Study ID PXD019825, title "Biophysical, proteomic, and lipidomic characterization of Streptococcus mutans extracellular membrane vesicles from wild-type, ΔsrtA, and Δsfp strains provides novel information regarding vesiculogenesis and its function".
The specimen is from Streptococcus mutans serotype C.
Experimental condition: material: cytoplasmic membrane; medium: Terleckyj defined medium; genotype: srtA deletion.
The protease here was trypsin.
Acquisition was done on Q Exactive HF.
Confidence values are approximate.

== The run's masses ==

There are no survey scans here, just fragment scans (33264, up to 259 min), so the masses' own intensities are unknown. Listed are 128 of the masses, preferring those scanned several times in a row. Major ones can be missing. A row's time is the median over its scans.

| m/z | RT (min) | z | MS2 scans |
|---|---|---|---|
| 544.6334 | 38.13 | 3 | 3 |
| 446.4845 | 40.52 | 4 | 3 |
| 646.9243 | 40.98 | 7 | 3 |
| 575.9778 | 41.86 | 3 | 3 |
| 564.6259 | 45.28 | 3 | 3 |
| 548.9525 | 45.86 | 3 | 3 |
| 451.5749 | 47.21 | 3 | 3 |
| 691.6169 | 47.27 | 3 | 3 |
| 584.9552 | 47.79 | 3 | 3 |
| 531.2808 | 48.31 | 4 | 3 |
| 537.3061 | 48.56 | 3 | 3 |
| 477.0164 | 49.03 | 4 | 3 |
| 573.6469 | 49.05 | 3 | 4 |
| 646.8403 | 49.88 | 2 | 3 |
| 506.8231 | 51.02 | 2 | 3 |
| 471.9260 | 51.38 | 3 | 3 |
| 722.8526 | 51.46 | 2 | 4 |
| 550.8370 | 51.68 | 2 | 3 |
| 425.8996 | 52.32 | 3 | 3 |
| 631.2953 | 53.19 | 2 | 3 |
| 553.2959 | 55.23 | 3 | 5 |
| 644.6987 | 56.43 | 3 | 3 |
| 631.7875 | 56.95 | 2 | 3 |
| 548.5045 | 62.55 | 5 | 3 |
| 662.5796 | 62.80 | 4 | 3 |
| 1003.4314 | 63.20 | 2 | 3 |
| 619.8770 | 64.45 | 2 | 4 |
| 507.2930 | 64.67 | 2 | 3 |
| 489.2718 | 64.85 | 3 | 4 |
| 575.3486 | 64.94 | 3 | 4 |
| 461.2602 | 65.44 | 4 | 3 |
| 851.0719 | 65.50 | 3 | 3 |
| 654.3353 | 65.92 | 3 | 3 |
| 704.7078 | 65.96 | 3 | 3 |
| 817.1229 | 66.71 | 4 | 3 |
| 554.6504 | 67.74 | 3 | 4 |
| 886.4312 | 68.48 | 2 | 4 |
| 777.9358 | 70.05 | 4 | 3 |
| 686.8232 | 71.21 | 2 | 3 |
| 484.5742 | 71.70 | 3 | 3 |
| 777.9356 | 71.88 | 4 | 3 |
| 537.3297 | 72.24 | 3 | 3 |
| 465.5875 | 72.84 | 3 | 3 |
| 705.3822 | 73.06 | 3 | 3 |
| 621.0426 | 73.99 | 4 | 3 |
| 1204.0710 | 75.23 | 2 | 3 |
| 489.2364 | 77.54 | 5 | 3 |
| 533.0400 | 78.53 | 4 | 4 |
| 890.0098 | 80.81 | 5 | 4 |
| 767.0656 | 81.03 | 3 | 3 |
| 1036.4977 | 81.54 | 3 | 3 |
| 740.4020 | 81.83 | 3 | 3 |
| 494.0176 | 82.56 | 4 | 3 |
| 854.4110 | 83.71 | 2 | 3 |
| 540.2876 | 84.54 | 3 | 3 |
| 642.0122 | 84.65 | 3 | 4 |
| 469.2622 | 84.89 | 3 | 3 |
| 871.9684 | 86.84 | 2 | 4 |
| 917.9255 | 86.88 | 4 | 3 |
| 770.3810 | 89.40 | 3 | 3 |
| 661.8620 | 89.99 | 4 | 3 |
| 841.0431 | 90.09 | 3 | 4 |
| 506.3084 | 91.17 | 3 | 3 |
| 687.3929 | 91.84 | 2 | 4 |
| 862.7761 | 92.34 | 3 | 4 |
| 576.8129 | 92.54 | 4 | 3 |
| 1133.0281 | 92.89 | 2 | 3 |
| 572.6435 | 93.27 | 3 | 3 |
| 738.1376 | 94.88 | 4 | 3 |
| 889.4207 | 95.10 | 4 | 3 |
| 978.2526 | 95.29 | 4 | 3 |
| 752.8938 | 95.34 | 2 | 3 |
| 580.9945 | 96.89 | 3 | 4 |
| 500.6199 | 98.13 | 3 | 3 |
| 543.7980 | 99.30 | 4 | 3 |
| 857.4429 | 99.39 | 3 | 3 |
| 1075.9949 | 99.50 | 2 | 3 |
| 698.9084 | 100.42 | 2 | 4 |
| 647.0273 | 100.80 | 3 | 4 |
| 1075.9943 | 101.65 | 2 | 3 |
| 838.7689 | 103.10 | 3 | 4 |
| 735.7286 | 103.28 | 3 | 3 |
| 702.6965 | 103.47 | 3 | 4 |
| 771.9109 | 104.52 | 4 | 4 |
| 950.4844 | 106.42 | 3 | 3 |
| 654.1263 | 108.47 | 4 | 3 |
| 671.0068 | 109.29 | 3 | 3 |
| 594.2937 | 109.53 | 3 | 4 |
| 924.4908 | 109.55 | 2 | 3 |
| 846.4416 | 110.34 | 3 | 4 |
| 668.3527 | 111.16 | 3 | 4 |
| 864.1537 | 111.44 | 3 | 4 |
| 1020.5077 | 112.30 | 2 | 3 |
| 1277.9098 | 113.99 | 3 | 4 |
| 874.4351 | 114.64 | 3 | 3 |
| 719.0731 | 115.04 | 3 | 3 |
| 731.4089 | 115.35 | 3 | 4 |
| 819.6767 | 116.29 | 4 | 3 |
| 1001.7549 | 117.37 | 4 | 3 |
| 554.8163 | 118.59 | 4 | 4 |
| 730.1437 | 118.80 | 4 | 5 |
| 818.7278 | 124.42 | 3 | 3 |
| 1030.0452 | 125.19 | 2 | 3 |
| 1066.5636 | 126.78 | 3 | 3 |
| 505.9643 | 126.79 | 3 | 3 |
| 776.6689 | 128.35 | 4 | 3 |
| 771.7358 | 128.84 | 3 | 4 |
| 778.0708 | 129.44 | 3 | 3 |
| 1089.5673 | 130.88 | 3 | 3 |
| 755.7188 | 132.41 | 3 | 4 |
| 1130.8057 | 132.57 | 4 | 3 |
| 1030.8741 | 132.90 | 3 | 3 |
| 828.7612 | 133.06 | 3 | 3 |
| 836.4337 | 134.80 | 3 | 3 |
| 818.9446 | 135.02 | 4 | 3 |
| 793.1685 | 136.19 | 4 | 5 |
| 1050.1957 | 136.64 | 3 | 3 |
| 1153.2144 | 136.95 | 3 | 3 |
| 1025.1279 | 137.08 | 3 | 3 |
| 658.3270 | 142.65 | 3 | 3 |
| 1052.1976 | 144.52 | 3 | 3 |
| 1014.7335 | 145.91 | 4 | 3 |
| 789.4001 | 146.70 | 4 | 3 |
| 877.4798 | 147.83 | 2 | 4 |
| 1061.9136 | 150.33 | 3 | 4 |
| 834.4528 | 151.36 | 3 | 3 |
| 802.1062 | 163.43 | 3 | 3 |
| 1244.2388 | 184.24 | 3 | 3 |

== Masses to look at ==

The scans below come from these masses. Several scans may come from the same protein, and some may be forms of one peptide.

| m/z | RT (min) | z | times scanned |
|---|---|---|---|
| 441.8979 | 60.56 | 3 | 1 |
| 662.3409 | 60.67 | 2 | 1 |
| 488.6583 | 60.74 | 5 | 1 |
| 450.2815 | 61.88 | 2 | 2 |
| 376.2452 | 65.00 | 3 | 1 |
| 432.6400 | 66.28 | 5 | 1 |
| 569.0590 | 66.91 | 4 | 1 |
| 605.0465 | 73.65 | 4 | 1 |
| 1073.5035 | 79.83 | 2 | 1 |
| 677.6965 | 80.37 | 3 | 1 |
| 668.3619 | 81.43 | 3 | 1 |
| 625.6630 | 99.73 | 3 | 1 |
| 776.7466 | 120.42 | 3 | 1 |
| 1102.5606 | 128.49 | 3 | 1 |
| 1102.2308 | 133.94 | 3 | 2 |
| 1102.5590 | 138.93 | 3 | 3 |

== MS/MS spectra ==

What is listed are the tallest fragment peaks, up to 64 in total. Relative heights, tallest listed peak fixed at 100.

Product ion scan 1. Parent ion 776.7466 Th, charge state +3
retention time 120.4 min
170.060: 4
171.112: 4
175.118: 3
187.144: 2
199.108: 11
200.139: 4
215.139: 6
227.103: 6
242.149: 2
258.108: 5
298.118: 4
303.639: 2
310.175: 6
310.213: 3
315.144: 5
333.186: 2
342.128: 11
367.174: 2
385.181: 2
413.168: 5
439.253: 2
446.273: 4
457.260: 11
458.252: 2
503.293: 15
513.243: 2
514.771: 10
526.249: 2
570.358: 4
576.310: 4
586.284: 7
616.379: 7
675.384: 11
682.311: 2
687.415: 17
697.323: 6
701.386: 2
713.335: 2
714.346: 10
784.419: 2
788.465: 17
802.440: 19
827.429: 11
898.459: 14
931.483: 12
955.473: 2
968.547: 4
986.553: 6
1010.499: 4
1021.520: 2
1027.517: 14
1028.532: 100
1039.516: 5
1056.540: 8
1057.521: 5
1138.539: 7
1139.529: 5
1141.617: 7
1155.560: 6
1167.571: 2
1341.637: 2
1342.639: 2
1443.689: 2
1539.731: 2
Fragment ions:
- 171.112: internal-LG
- 175.118: y1
- 187.144: a2
- 199.108: internal-PE-CO
- 215.139: b2
- 227.103: internal-PE
- 242.149: internal-ALG
- 310.213: b3-H2O
- 333.186: y3
- 342.128: internal-PED
- 413.168: internal-PEDA
- 439.253: b4-H2O
- 446.273: y4
- 457.260: b4
- 503.293: y5
- 514.771: y10 2+
- 526.249: internal-PEDAL
- 570.358: b5
- 616.379: y6
- 687.415: y7
- 701.386: b6
- 784.419: b7-H2O
- 802.440: b7
- 898.459: b8-H2O
- 931.483: y9
- 955.473: b9-H2O
- 1028.532: y10
- 1056.540: b10-H2O
- 1057.521: b10-NH3
- 1141.617: y11
Proposed sequence: LTIEIMTNGTIIPEDALGLSAR, 90%
Protein: DNA-directed RNA polymerase subunit alpha (rpoA, Q8DS36)
Probably mixed in: AKATGFVIPTWQEALQEFYK, charge 3, m/z 776.41; its peaks: b2 200.139, y2 310.175, b6 576.310, y4 586.284, b7 675.384, y5 714.346, b8 788.465, y6 827.429, y9 1155.560, y10 1341.637

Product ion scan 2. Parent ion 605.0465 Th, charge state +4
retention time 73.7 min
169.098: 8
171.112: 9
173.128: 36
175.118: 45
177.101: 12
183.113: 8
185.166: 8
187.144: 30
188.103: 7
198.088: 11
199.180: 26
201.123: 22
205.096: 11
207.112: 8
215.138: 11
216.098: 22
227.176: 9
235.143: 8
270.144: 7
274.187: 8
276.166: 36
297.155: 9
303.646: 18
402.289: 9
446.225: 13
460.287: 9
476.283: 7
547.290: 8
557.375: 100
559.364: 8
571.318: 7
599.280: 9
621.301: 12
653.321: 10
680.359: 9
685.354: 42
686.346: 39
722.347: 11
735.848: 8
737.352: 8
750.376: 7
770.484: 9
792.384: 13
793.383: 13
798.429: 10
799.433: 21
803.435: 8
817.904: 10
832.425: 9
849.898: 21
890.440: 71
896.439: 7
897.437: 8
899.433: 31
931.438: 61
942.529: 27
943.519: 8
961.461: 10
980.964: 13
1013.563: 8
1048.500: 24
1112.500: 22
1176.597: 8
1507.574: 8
Fragment ions:
- 175.118: y1
- 274.187: y2
- 402.289: y3
- 446.225: internal-TEKS
- 621.301: y15 3+
- 680.359: y5
- 735.848: y12 2+
- 792.384: y13 2+
- 817.904: y14-CH4SO 2+
- 849.898: y14 2+
- 896.439: y7
- 897.437: y7 13C
- 899.433: y15-CH4SO 2+
- 931.438: y15 2+
- 980.964: y16 2+
- 1112.500: y9
- 1176.597: y10-CH4SO
Proposed sequence: AGINTVYDLTEKSESEM[+15.9949]MKVR, 50% / AGINTVYDLTEKSESEMM[+15.9949]KVR, 50%
Protein: DNA-directed RNA polymerase subunit alpha (rpoA, Q8DS36)

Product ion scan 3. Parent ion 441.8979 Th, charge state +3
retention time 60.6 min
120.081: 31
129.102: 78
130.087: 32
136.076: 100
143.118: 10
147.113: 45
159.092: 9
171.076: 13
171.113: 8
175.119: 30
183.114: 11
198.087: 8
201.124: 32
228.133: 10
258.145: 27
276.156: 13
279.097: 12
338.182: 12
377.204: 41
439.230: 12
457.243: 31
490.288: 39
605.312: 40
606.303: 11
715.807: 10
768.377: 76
Fragment ions:
- 129.102: y1-H2O
- 130.087: y1-NH3
- 136.076: imm Y
- 143.118: internal-GI-CO
- 147.113: y1
- 171.113: internal-GI
- 183.114: internal-TV-H2O
- 201.124: internal-TV
- 228.133: internal-IN
- 258.145: y2-H2O
- 276.156: y2
- 279.097: internal-YD
- 338.182: b4-H2O
- 377.204: y3
- 439.230: b5-H2O
- 457.243: b5
- 490.288: y4
- 605.312: y5
- 768.377: y6
Proposed sequence: AGINTVYDLTEK, 99%
Protein: DNA-directed RNA polymerase subunit alpha (rpoA, Q8DS36)

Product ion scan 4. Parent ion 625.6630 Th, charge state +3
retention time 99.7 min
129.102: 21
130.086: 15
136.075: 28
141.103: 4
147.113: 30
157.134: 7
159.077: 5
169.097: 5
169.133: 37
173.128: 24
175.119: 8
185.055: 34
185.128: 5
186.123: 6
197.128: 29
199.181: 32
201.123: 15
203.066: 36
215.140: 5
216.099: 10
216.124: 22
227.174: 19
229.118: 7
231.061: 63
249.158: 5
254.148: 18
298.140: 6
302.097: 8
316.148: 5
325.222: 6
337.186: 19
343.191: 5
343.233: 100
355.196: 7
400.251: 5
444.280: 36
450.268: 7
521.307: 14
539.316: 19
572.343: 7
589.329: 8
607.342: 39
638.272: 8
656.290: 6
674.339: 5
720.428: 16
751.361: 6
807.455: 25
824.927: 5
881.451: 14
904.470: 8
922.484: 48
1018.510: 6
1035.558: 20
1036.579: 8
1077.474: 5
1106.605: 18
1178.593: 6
Fragment ions:
- 129.102: y1-H2O
- 130.086: y1-NH3
- 136.075: imm Y
- 141.103: internal-AP-CO
- 147.113: y1
- 157.134: internal-LA-CO
- 159.077: internal-GT
- 169.097: internal-AP
- 169.133: internal-PV-CO
- 173.128: internal-SI-CO
- 185.128: internal-LA
- 197.128: internal-PV
- 201.123: internal-SI
- 203.066: a2
- 215.140: internal-TL
- 229.118: internal-ID
- 231.061: b2
- 254.148: internal-PVG
- 298.140: internal-IDS-H2O
- 302.097: b3
- 316.148: internal-IDS
- 325.222: y3-H2O
- 343.233: y3
- 355.196: internal-PVGT
- 444.280: y4
- 539.316: internal-PVGTLA
- 589.329: y5-H2O
- 607.342: y5
- 638.272: b7-H2O
- 656.290: b7
- 720.428: y6
- 751.361: b8-H2O
- 807.455: y7
- 904.470: y8-H2O
- 922.484: y8
- 1035.558: y9
- 1106.605: y10
Proposed sequence: DDAPVGTLAIDSIYTPVK, 99%
Protein: DNA-directed RNA polymerase subunit alpha (rpoA, Q8DS36)

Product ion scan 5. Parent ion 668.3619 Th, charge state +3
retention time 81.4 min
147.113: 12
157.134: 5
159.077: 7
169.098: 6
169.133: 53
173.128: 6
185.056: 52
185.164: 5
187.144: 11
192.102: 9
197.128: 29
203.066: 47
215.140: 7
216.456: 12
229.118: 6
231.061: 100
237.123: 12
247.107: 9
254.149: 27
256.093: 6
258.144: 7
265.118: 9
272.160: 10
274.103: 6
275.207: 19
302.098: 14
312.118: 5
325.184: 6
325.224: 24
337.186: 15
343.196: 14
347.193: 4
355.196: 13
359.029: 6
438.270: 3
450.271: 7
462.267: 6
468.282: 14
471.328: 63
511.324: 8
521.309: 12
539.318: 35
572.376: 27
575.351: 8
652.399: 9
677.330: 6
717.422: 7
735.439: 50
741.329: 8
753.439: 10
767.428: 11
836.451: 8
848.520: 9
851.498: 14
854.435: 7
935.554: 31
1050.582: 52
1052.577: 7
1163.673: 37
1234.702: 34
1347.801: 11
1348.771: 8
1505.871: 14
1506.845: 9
Compared with scan 4, this peptide measures about 128.10 Da heavier. Shared peaks include that scan's b2, b3 and y1. Shifted by that mass: that scan's y3 to 471.328 (y4 here), y4 to 572.376 (y5 here), y5 to 735.439 (y6 here), y6 to 848.520 (y7 here), y7 to 935.554 (y8 here).
Fragment ions:
- 147.113: y1
- 159.077: internal-GT
- 169.098: internal-AP
- 169.133: internal-PV-CO
- 187.144: internal-TL-CO
- 197.128: internal-PV
- 203.066: a2
- 215.140: internal-TL
- 229.118: internal-ID
- 231.061: b2
- 237.123: internal-YT-CO
- 247.107: internal-YT-H2O
- 254.149: internal-PVG
- 258.144: internal-VGT
- 265.118: internal-YT
- 272.160: internal-GTL
- 274.103: a3
- 275.207: y2
- 302.098: b3
- 325.184: internal-APVG
- 325.224: internal-PVK
- 343.196: internal-GTLA
- 355.196: internal-PVGT
- 468.282: y8 2+
- 471.328: y4
- 539.318: internal-PVGTLA
- 572.376: y5
- 717.422: y6-H2O
- 735.439: y6
- 848.520: y7
- 851.498: y16 2+
- 935.554: y8
- 1050.582: y9
- 1163.673: y10
- 1234.702: y11
Proposed sequence: DDAPVGTLAIDSIYTPVKK, 99%
Protein: DNA-directed RNA polymerase subunit alpha (rpoA, Q8DS36)

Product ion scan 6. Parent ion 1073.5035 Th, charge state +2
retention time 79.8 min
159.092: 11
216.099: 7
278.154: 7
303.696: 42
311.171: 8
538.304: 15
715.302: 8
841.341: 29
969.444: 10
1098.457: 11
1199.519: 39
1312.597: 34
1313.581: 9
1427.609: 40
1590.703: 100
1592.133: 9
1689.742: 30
Against scan 3, the neutral mass is about 822.32 Da heavier. Moved by the same mass: that scan's y1 to 969.444 (y8 here), y3 to 1199.519 (y10 here), y4 to 1312.597 (y11 here), y6 to 1590.703 (y13 here).
Fragment ions:
- 216.099: internal-NT
- 278.154: y2
- 538.304: b6-H2O
- 841.341: y7
- 969.444: y8
- 1199.519: y10
- 1312.597: y11
- 1590.703: y13
- 1689.742: y14
Proposed sequence: AGINTVYDLTEKSESEMMK, 90%
Protein: DNA-directed RNA polymerase subunit alpha (rpoA, Q8DS36)

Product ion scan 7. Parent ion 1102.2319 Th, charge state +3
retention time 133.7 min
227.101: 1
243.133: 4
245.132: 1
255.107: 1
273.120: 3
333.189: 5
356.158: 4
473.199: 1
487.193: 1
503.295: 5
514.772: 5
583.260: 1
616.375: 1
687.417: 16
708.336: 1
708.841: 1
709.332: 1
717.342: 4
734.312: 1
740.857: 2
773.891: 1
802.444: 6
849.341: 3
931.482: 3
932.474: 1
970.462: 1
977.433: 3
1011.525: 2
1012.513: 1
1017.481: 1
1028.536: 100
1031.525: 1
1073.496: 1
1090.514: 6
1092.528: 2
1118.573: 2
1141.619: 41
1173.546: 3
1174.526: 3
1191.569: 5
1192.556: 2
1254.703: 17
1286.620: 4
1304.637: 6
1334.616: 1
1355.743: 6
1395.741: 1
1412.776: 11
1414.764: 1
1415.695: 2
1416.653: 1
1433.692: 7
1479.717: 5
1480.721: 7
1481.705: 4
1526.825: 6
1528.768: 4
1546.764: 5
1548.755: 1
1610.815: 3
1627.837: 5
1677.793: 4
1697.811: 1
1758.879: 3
Relative to scan 1, the neutral mass is about 976.46 Da heavier. The peaks in common include scan 1's y3, y5, y6, y7, y9, y10, y10 2+ and y11. Moved by the same mass: scan 1's b2 to 1191.569 (b11 here), b4 to 1433.692 (b13 here).
Fragment ions:
- 227.101: internal-PE
- 243.133: internal-IE
- 245.132: internal-IM
- 255.107: internal-TNG-H2O
- 273.120: internal-TNG
- 333.189: y3
- 473.199: b5
- 503.295: y5
- 514.772: y10 2+
- 616.375: y6
- 687.417: y7
- 708.336: b13-H2O 2+
- 708.841: b13-NH3 2+
- 717.342: b13 2+
- 734.312: b7
- 773.891: b14 2+
- 802.444: y8
- 849.341: b8
- 931.482: y9
- 977.433: b9
- 1011.525: y10-NH3
- 1017.481: b19-NH3 2+
- 1028.536: y10
- 1073.496: b10-NH3
- 1090.514: b10
- 1141.619: y11
- 1173.546: b11-H2O
- 1174.526: b11-NH3
- 1191.569: b11
- 1254.703: y12
- 1286.620: b12-H2O
- 1304.637: b12
- 1355.743: y13
- 1395.741: y14-NH3
- 1412.776: y14
- 1415.695: b13-H2O
- 1416.653: b13-NH3
- 1433.692: b13
- 1526.825: y15
- 1528.768: b14-H2O
- 1546.764: b14
- 1610.815: y16-NH3
- 1627.837: y16
- 1677.793: b15
- 1758.879: y17
Proposed sequence: VGSNDNFDKLTIEIMTNGTIIPEDALGLSAR, 99%
Protein: DNA-directed RNA polymerase subunit alpha (rpoA, Q8DS36)

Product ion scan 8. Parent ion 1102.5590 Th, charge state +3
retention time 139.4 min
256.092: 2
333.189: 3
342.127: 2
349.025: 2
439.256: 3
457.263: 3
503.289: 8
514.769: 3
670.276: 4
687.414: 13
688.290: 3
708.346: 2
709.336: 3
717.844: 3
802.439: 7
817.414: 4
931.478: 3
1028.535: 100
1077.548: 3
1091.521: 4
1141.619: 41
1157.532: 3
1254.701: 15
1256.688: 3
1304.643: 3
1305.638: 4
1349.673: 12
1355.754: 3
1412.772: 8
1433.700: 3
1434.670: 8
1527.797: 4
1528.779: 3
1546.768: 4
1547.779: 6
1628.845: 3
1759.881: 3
Compared with scan 7, this peptide measures about 0.98 Da heavier. The peaks in common include that scan's y8, y9, y10, y10 2+, y11, y12, y13 and y14. Moved by the same mass: scan 7's y15 to 1527.797, y16 to 1628.845, y17 to 1759.881.
Fragment ions:
- 333.189: y3
- 342.127: internal-PED
- 457.263: internal-LTIE
- 503.289: y5
- 514.769: y10 2+
- 687.414: y7
- 708.346: b13-H2O 2+
- 802.439: y8
- 931.478: y9
- 1028.535: y10
- 1141.619: y11
- 1254.701: y12
- 1304.643: b12
- 1305.638: b12 13C
- 1355.754: y13
- 1412.772: y14
- 1433.700: b13
- 1527.797: y15
- 1546.768: b14
- 1547.779: b14 13C
- 1628.845: y16
- 1759.881: y17
Proposed sequence: VGSNDNFDKLTIEIMTN[+0.9840]GTIIPEDALGLSAR, 98%
Protein: DNA-directed RNA polymerase subunit alpha (rpoA, Q8DS36)

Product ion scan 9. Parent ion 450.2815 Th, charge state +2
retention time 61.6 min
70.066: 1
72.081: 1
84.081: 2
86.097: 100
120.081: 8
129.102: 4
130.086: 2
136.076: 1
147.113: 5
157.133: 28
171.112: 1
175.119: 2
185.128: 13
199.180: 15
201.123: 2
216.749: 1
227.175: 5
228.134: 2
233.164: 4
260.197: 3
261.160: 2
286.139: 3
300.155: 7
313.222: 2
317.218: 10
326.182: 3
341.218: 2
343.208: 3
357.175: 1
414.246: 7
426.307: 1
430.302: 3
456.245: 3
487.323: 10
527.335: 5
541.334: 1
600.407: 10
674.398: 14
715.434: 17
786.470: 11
Fragment ions:
- 84.081: imm K-NH3
- 86.097: imm L/I
- 129.102: y1-H2O
- 130.086: y1-NH3
- 147.113: y1
- 157.133: a2
- 171.112: internal-LG
- 185.128: b2
- 228.134: internal-GLG
- 260.197: y2
- 286.139: internal-DLG
- 300.155: b3
- 317.218: y3
- 341.218: internal-LGLG
- 357.175: internal-ADLG
- 430.302: y4
- 487.323: y5
- 600.407: y6
- 715.434: y7
- 786.470: y8
Proposed sequence: LADLGLGLK, 99%
Protein: DNA-directed RNA polymerase subunit alpha (rpoA, Q8DS36)

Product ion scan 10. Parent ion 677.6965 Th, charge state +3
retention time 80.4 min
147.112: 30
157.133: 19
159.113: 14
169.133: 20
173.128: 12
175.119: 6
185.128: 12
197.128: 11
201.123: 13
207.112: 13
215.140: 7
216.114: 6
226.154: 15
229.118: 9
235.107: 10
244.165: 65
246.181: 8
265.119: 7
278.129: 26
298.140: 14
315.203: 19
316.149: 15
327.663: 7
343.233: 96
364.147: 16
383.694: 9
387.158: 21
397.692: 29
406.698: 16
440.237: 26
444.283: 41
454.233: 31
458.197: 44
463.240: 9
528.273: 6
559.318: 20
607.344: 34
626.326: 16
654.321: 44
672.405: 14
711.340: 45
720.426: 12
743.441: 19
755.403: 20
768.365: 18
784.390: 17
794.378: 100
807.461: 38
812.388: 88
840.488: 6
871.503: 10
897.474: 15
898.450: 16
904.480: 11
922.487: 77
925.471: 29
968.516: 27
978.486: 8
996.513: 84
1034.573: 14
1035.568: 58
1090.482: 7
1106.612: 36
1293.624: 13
Against scan 4, this peptide measures about 156.10 Da heavier. The peaks in common include scan 4's y3, y4, y5, y6, y7, y8, y9 and y10. Shifted by that mass: that scan's b2 to 387.158 (b3 here), b3 to 458.197 (b4 here), b7 to 812.388 (b8 here).
Fragment ions:
- 147.112: y1
- 157.133: internal-LA-CO
- 169.133: internal-PV-CO
- 173.128: internal-SI-CO
- 185.128: internal-LA
- 197.128: internal-PV
- 201.123: internal-SI
- 215.140: internal-TL
- 229.118: internal-ID
- 246.181: y2
- 265.119: internal-YT
- 278.129: b5 2+
- 298.140: internal-IDS-H2O
- 316.149: internal-IDS
- 327.663: b6 2+
- 343.233: y3
- 387.158: b3
- 397.692: b8-H2O 2+
- 406.698: b8 2+
- 444.283: y4
- 454.233: b9-H2O 2+
- 458.197: b4
- 463.240: b9 2+
- 607.344: y5
- 626.326: a6
- 654.321: b6
- 711.340: b7
- 720.426: y6
- 784.390: a8
- 794.378: b8-H2O
- 807.461: y7
- 812.388: b8
- 897.474: a9
- 904.480: y8-H2O
- 922.487: y8
- 925.471: b9
- 968.516: a10
- 996.513: b10
- 1035.568: y9
- 1106.612: y10
Proposed sequence: RDDAPVGTLAIDSIYTPVK, 99%
Protein: DNA-directed RNA polymerase subunit alpha (rpoA, Q8DS36)

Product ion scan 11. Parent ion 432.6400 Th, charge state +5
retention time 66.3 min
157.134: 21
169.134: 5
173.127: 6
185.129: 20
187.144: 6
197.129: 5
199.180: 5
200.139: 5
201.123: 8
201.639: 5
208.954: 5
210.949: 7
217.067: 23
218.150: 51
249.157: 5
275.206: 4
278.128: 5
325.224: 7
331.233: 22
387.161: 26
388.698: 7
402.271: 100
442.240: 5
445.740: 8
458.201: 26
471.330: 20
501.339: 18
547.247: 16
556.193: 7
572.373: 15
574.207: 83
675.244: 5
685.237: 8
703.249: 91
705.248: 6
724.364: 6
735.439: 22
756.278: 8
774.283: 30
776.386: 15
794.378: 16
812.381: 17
Compared with scan 10, the neutral mass is about 128.10 Da heavier. The peaks in common include that scan's b3, b4, b5 2+ and b8. Moved by the same mass: scan 10's y1 to 275.206 (y2 here), y3 to 471.330 (y4 here), y4 to 572.373 (y5 here), y5 to 735.439 (y6 here).
Fragment ions:
- 275.206: y2
- 278.128: b5 2+
- 387.161: b3
- 458.201: b4
- 471.330: y4
- 572.373: y5
- 735.439: y6
- 794.378: b8-H2O
- 812.381: b8
Proposed sequence: RDDAPVGTLAIDSIYTPVKK, 90%
Protein: DNA-directed RNA polymerase subunit alpha (rpoA, Q8DS36)

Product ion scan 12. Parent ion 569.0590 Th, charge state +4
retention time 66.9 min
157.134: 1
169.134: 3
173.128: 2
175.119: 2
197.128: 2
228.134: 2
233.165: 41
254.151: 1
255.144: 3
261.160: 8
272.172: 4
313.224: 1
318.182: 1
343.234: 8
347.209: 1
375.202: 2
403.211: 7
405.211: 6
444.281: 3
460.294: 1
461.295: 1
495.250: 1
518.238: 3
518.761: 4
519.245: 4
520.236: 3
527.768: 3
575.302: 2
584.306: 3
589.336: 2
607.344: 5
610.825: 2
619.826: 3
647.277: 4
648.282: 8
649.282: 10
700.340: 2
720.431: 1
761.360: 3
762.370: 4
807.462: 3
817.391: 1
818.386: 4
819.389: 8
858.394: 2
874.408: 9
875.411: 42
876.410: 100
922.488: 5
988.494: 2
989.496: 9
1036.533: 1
Relative to scan 10, this peptide measures about 242.14 Da heavier. The peaks in common include scan 10's y3, y4, y5, y6, y7 and y8. Shifted by that mass, divided by the ion's charge: scan 10's b4 to 700.340 (b6 here), b8 2+ to 527.768 (b10 2+ here), b9 2+ to 584.306 (b11 2+ here).
Fragment ions:
- 343.234: y3
- 444.281: y4
- 518.761: b10-H2O 2+
- 527.768: b10 2+
- 575.302: b11-H2O 2+
- 584.306: b11 2+
- 589.336: y5-H2O
- 607.344: y5
- 610.825: b12-H2O 2+
- 619.826: b12 2+
- 700.340: b6
- 720.431: y6
- 807.462: y7
- 922.488: y8
Proposed sequence: NKRDDAPVGTLAIDSIYTPVK, 90%
Protein: DNA-directed RNA polymerase subunit alpha (rpoA, Q8DS36)
Probably mixed in: FLGGIEDMPR, charge 2, m/z 567.78; its peaks: y1 175.119, b2 261.160, y2 272.172, b3 318.182, b4 375.202, y3 403.211, y4 518.238, y5 647.277, y7 817.391, y8 874.408

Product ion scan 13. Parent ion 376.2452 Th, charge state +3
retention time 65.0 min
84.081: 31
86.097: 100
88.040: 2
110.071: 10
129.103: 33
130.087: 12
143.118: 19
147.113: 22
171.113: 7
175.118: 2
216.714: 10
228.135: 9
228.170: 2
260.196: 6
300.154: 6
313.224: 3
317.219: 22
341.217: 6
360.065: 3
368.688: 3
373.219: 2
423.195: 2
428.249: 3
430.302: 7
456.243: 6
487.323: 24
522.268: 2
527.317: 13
Relative to scan 9, this peptide measures about 227.17 Da heavier. Shared peaks include that scan's y1, y2, y3, y4 and y5. Moved by the same mass: that scan's b3 to 527.317 (b5 here).
Fragment ions:
- 84.081: imm K-NH3
- 86.097: imm L/I
- 88.040: imm D
- 129.103: y1-H2O
- 130.087: y1-NH3
- 143.118: internal-LG-CO
- 147.113: y1
- 171.113: internal-LG
- 228.135: internal-GLG
- 228.170: b2
- 260.196: y2
- 300.154: internal-LAD
- 313.224: internal-KLA
- 317.219: y3
- 341.217: internal-LGLG
- 428.249: internal-KLAD
- 430.302: y4
- 487.323: y5
- 527.317: b5
Proposed sequence: VKLADLGLGLK, 99%
Protein: DNA-directed RNA polymerase subunit alpha (rpoA, Q8DS36)

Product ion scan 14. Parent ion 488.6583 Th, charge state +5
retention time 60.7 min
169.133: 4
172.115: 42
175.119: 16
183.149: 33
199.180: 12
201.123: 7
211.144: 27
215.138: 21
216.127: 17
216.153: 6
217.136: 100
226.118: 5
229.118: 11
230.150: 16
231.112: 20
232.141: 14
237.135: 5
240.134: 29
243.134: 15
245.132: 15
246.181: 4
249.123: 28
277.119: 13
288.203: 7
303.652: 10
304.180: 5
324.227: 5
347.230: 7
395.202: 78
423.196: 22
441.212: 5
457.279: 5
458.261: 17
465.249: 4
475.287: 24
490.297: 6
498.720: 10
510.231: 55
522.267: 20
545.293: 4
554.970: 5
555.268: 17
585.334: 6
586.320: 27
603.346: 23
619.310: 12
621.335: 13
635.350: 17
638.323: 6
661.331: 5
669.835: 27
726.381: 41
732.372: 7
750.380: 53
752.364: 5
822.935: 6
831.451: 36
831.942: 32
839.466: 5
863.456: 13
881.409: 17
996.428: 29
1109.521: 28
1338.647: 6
Fragment ions:
- 175.119: y1
- 183.149: internal-PI-CO
- 201.123: internal-ID-CO
- 211.144: internal-PI
- 215.138: internal-IT
- 217.136: a2
- 229.118: internal-ID
- 230.150: internal-TK
- 232.141: y2
- 243.134: internal-IE
- 245.132: b2
- 249.123: internal-EF-CO
- 277.119: internal-EF
- 324.227: internal-PII
- 395.202: y3
- 441.212: y7 2+
- 458.261: internal-TKID
- 498.720: y8 2+
- 510.231: y4
- 555.268: y9 2+
- 619.310: y10 2+
- 638.323: y5
- 661.331: y11-NH3 2+
- 669.835: y11 2+
- 726.381: y12 2+
- 732.372: y18 3+
- 752.364: y6
- 822.935: y14-NH3 2+
- 831.451: y14 2+
- 881.409: y7
- 996.428: y8
- 1109.521: y9
- 1338.647: y11
Proposed sequence: MIEFEKPIITKIDENKDYGR, 99%
Protein: DNA-directed RNA polymerase subunit alpha (rpoA, Q8DS36)

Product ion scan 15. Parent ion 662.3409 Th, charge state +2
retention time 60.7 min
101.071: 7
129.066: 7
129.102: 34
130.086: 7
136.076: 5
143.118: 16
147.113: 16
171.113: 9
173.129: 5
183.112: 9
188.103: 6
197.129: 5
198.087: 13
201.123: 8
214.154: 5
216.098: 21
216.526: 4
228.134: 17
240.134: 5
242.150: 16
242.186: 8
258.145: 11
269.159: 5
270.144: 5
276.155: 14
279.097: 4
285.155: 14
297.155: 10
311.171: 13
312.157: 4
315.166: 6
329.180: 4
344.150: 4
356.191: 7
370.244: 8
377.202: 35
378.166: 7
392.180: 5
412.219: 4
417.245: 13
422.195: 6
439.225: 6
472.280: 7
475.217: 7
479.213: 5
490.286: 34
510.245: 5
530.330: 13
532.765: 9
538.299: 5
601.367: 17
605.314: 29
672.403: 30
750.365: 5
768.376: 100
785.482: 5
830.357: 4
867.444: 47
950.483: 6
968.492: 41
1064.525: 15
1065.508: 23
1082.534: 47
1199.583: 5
Same neutral mass as scan 3, in a different charge state and at about the same time. Shared peaks include scan 3's y1, y2, y3, y4, y5 and y6.
Fragment ions:
- 101.071: a2
- 129.066: b2
- 129.102: y1-H2O
- 130.086: y1-NH3
- 136.076: imm Y
- 143.118: internal-GI-CO
- 147.113: y1
- 171.113: internal-GI
- 173.129: internal-TV-CO
- 183.112: internal-TV-H2O
- 188.103: internal-NT-CO
- 198.087: internal-NT-H2O
- 201.123: internal-TV
- 214.154: a3
- 216.098: internal-NT
- 228.134: internal-IN
- 242.150: b3
- 258.145: y2-H2O
- 276.155: y2
- 279.097: internal-YD
- 285.155: internal-GIN
- 297.155: internal-NTV-H2O
- 311.171: internal-INT-H2O
- 315.166: internal-NTV
- 329.180: internal-INT
- 356.191: b4
- 377.202: y3
- 378.166: internal-VYD
- 392.180: internal-YDL
- 439.225: b5-H2O
- 472.280: y4-H2O
- 479.213: internal-TVYD
- 490.286: y4
- 532.765: y9-H2O 2+
- 538.299: b6-H2O
- 605.314: y5
- 750.365: y6-H2O
- 768.376: y6
- 867.444: y7
- 950.483: y8-H2O
- 968.492: y8
- 1064.525: y9-H2O
- 1065.508: y9-NH3
- 1082.534: y9
Proposed sequence: AGINTVYDLTEK, 99%
Protein: DNA-directed RNA polymerase subunit alpha (rpoA, Q8DS36)
Probably mixed in: LKQPSSLSQDDIAALGNVK, charge 3, m/z 662.03; its peaks: b2 242.186, b3 370.244, y4 417.245, y5 530.330, y6 601.367, y7 672.403, y8 785.482, b11 1199.583

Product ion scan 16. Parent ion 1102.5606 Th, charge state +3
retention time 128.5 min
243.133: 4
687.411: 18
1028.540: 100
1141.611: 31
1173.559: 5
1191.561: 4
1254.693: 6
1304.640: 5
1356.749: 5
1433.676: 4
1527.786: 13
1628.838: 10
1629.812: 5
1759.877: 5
The same precursor as scan 8, but 11 min earlier. Recurring here: scan 8's b13, y7, y10, y11, y12, y15, y16 and y17.
Fragment ions:
- 243.133: internal-IE
- 687.411: y7
- 1028.540: y10
- 1141.611: y11
- 1173.559: b11-H2O
- 1191.561: b11
- 1254.693: y12
- 1304.640: b12
- 1433.676: b13
- 1527.786: y15
- 1628.838: y16
- 1759.877: y17
Proposed sequence: VGSNDNFDKLTIEIMTN[+0.9840]GTIIPEDALGLSAR, 85%
Protein: DNA-directed RNA polymerase subunit alpha (rpoA, Q8DS36)

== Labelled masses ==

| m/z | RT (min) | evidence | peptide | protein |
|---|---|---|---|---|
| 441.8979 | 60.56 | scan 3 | AGINTVYDLTEK | rpoA |
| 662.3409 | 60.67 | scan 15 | AGINTVYDLTEK | rpoA |
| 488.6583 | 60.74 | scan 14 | MIEFEKPIITKIDENKDYGR | rpoA |
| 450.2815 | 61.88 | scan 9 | LADLGLGLK | rpoA |
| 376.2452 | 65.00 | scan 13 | VKLADLGLGLK | rpoA |
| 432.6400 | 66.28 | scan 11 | RDDAPVGTLAIDSIYTPVKK | rpoA |
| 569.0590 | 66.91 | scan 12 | NKRDDAPVGTLAIDSIYTPVK | rpoA |
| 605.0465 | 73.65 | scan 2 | AGINTVYDLTEKSESEM[+15.9949]MKVR (site uncertain) | rpoA |
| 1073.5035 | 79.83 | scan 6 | AGINTVYDLTEKSESEMMK | rpoA |
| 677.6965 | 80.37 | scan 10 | RDDAPVGTLAIDSIYTPVK | rpoA |
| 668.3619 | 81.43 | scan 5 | DDAPVGTLAIDSIYTPVKK | rpoA |
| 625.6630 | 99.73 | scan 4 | DDAPVGTLAIDSIYTPVK | rpoA |
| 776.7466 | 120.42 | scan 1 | LTIEIMTNGTIIPEDALGLSAR | rpoA |
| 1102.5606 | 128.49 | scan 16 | VGSNDNFDKLTIEIMTN[+0.9840]GTIIPEDALGLSAR | rpoA |
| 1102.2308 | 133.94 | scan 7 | VGSNDNFDKLTIEIMTNGTIIPEDALGLSAR | rpoA |
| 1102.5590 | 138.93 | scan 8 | VGSNDNFDKLTIEIMTN[+0.9840]GTIIPEDALGLSAR | rpoA |

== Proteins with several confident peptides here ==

- Scans 1, 2, 3, 4, 5, 6, 7, 8, 9, 10, 11, 12, 13, 14, 15 and 16: 13 peptides of DNA-directed RNA polymerase subunit alpha (rpoA, Q8DS36). These scans cover residues 1-20, 152-173, 183-213, 267-287 and 299-309 of its 312 residues.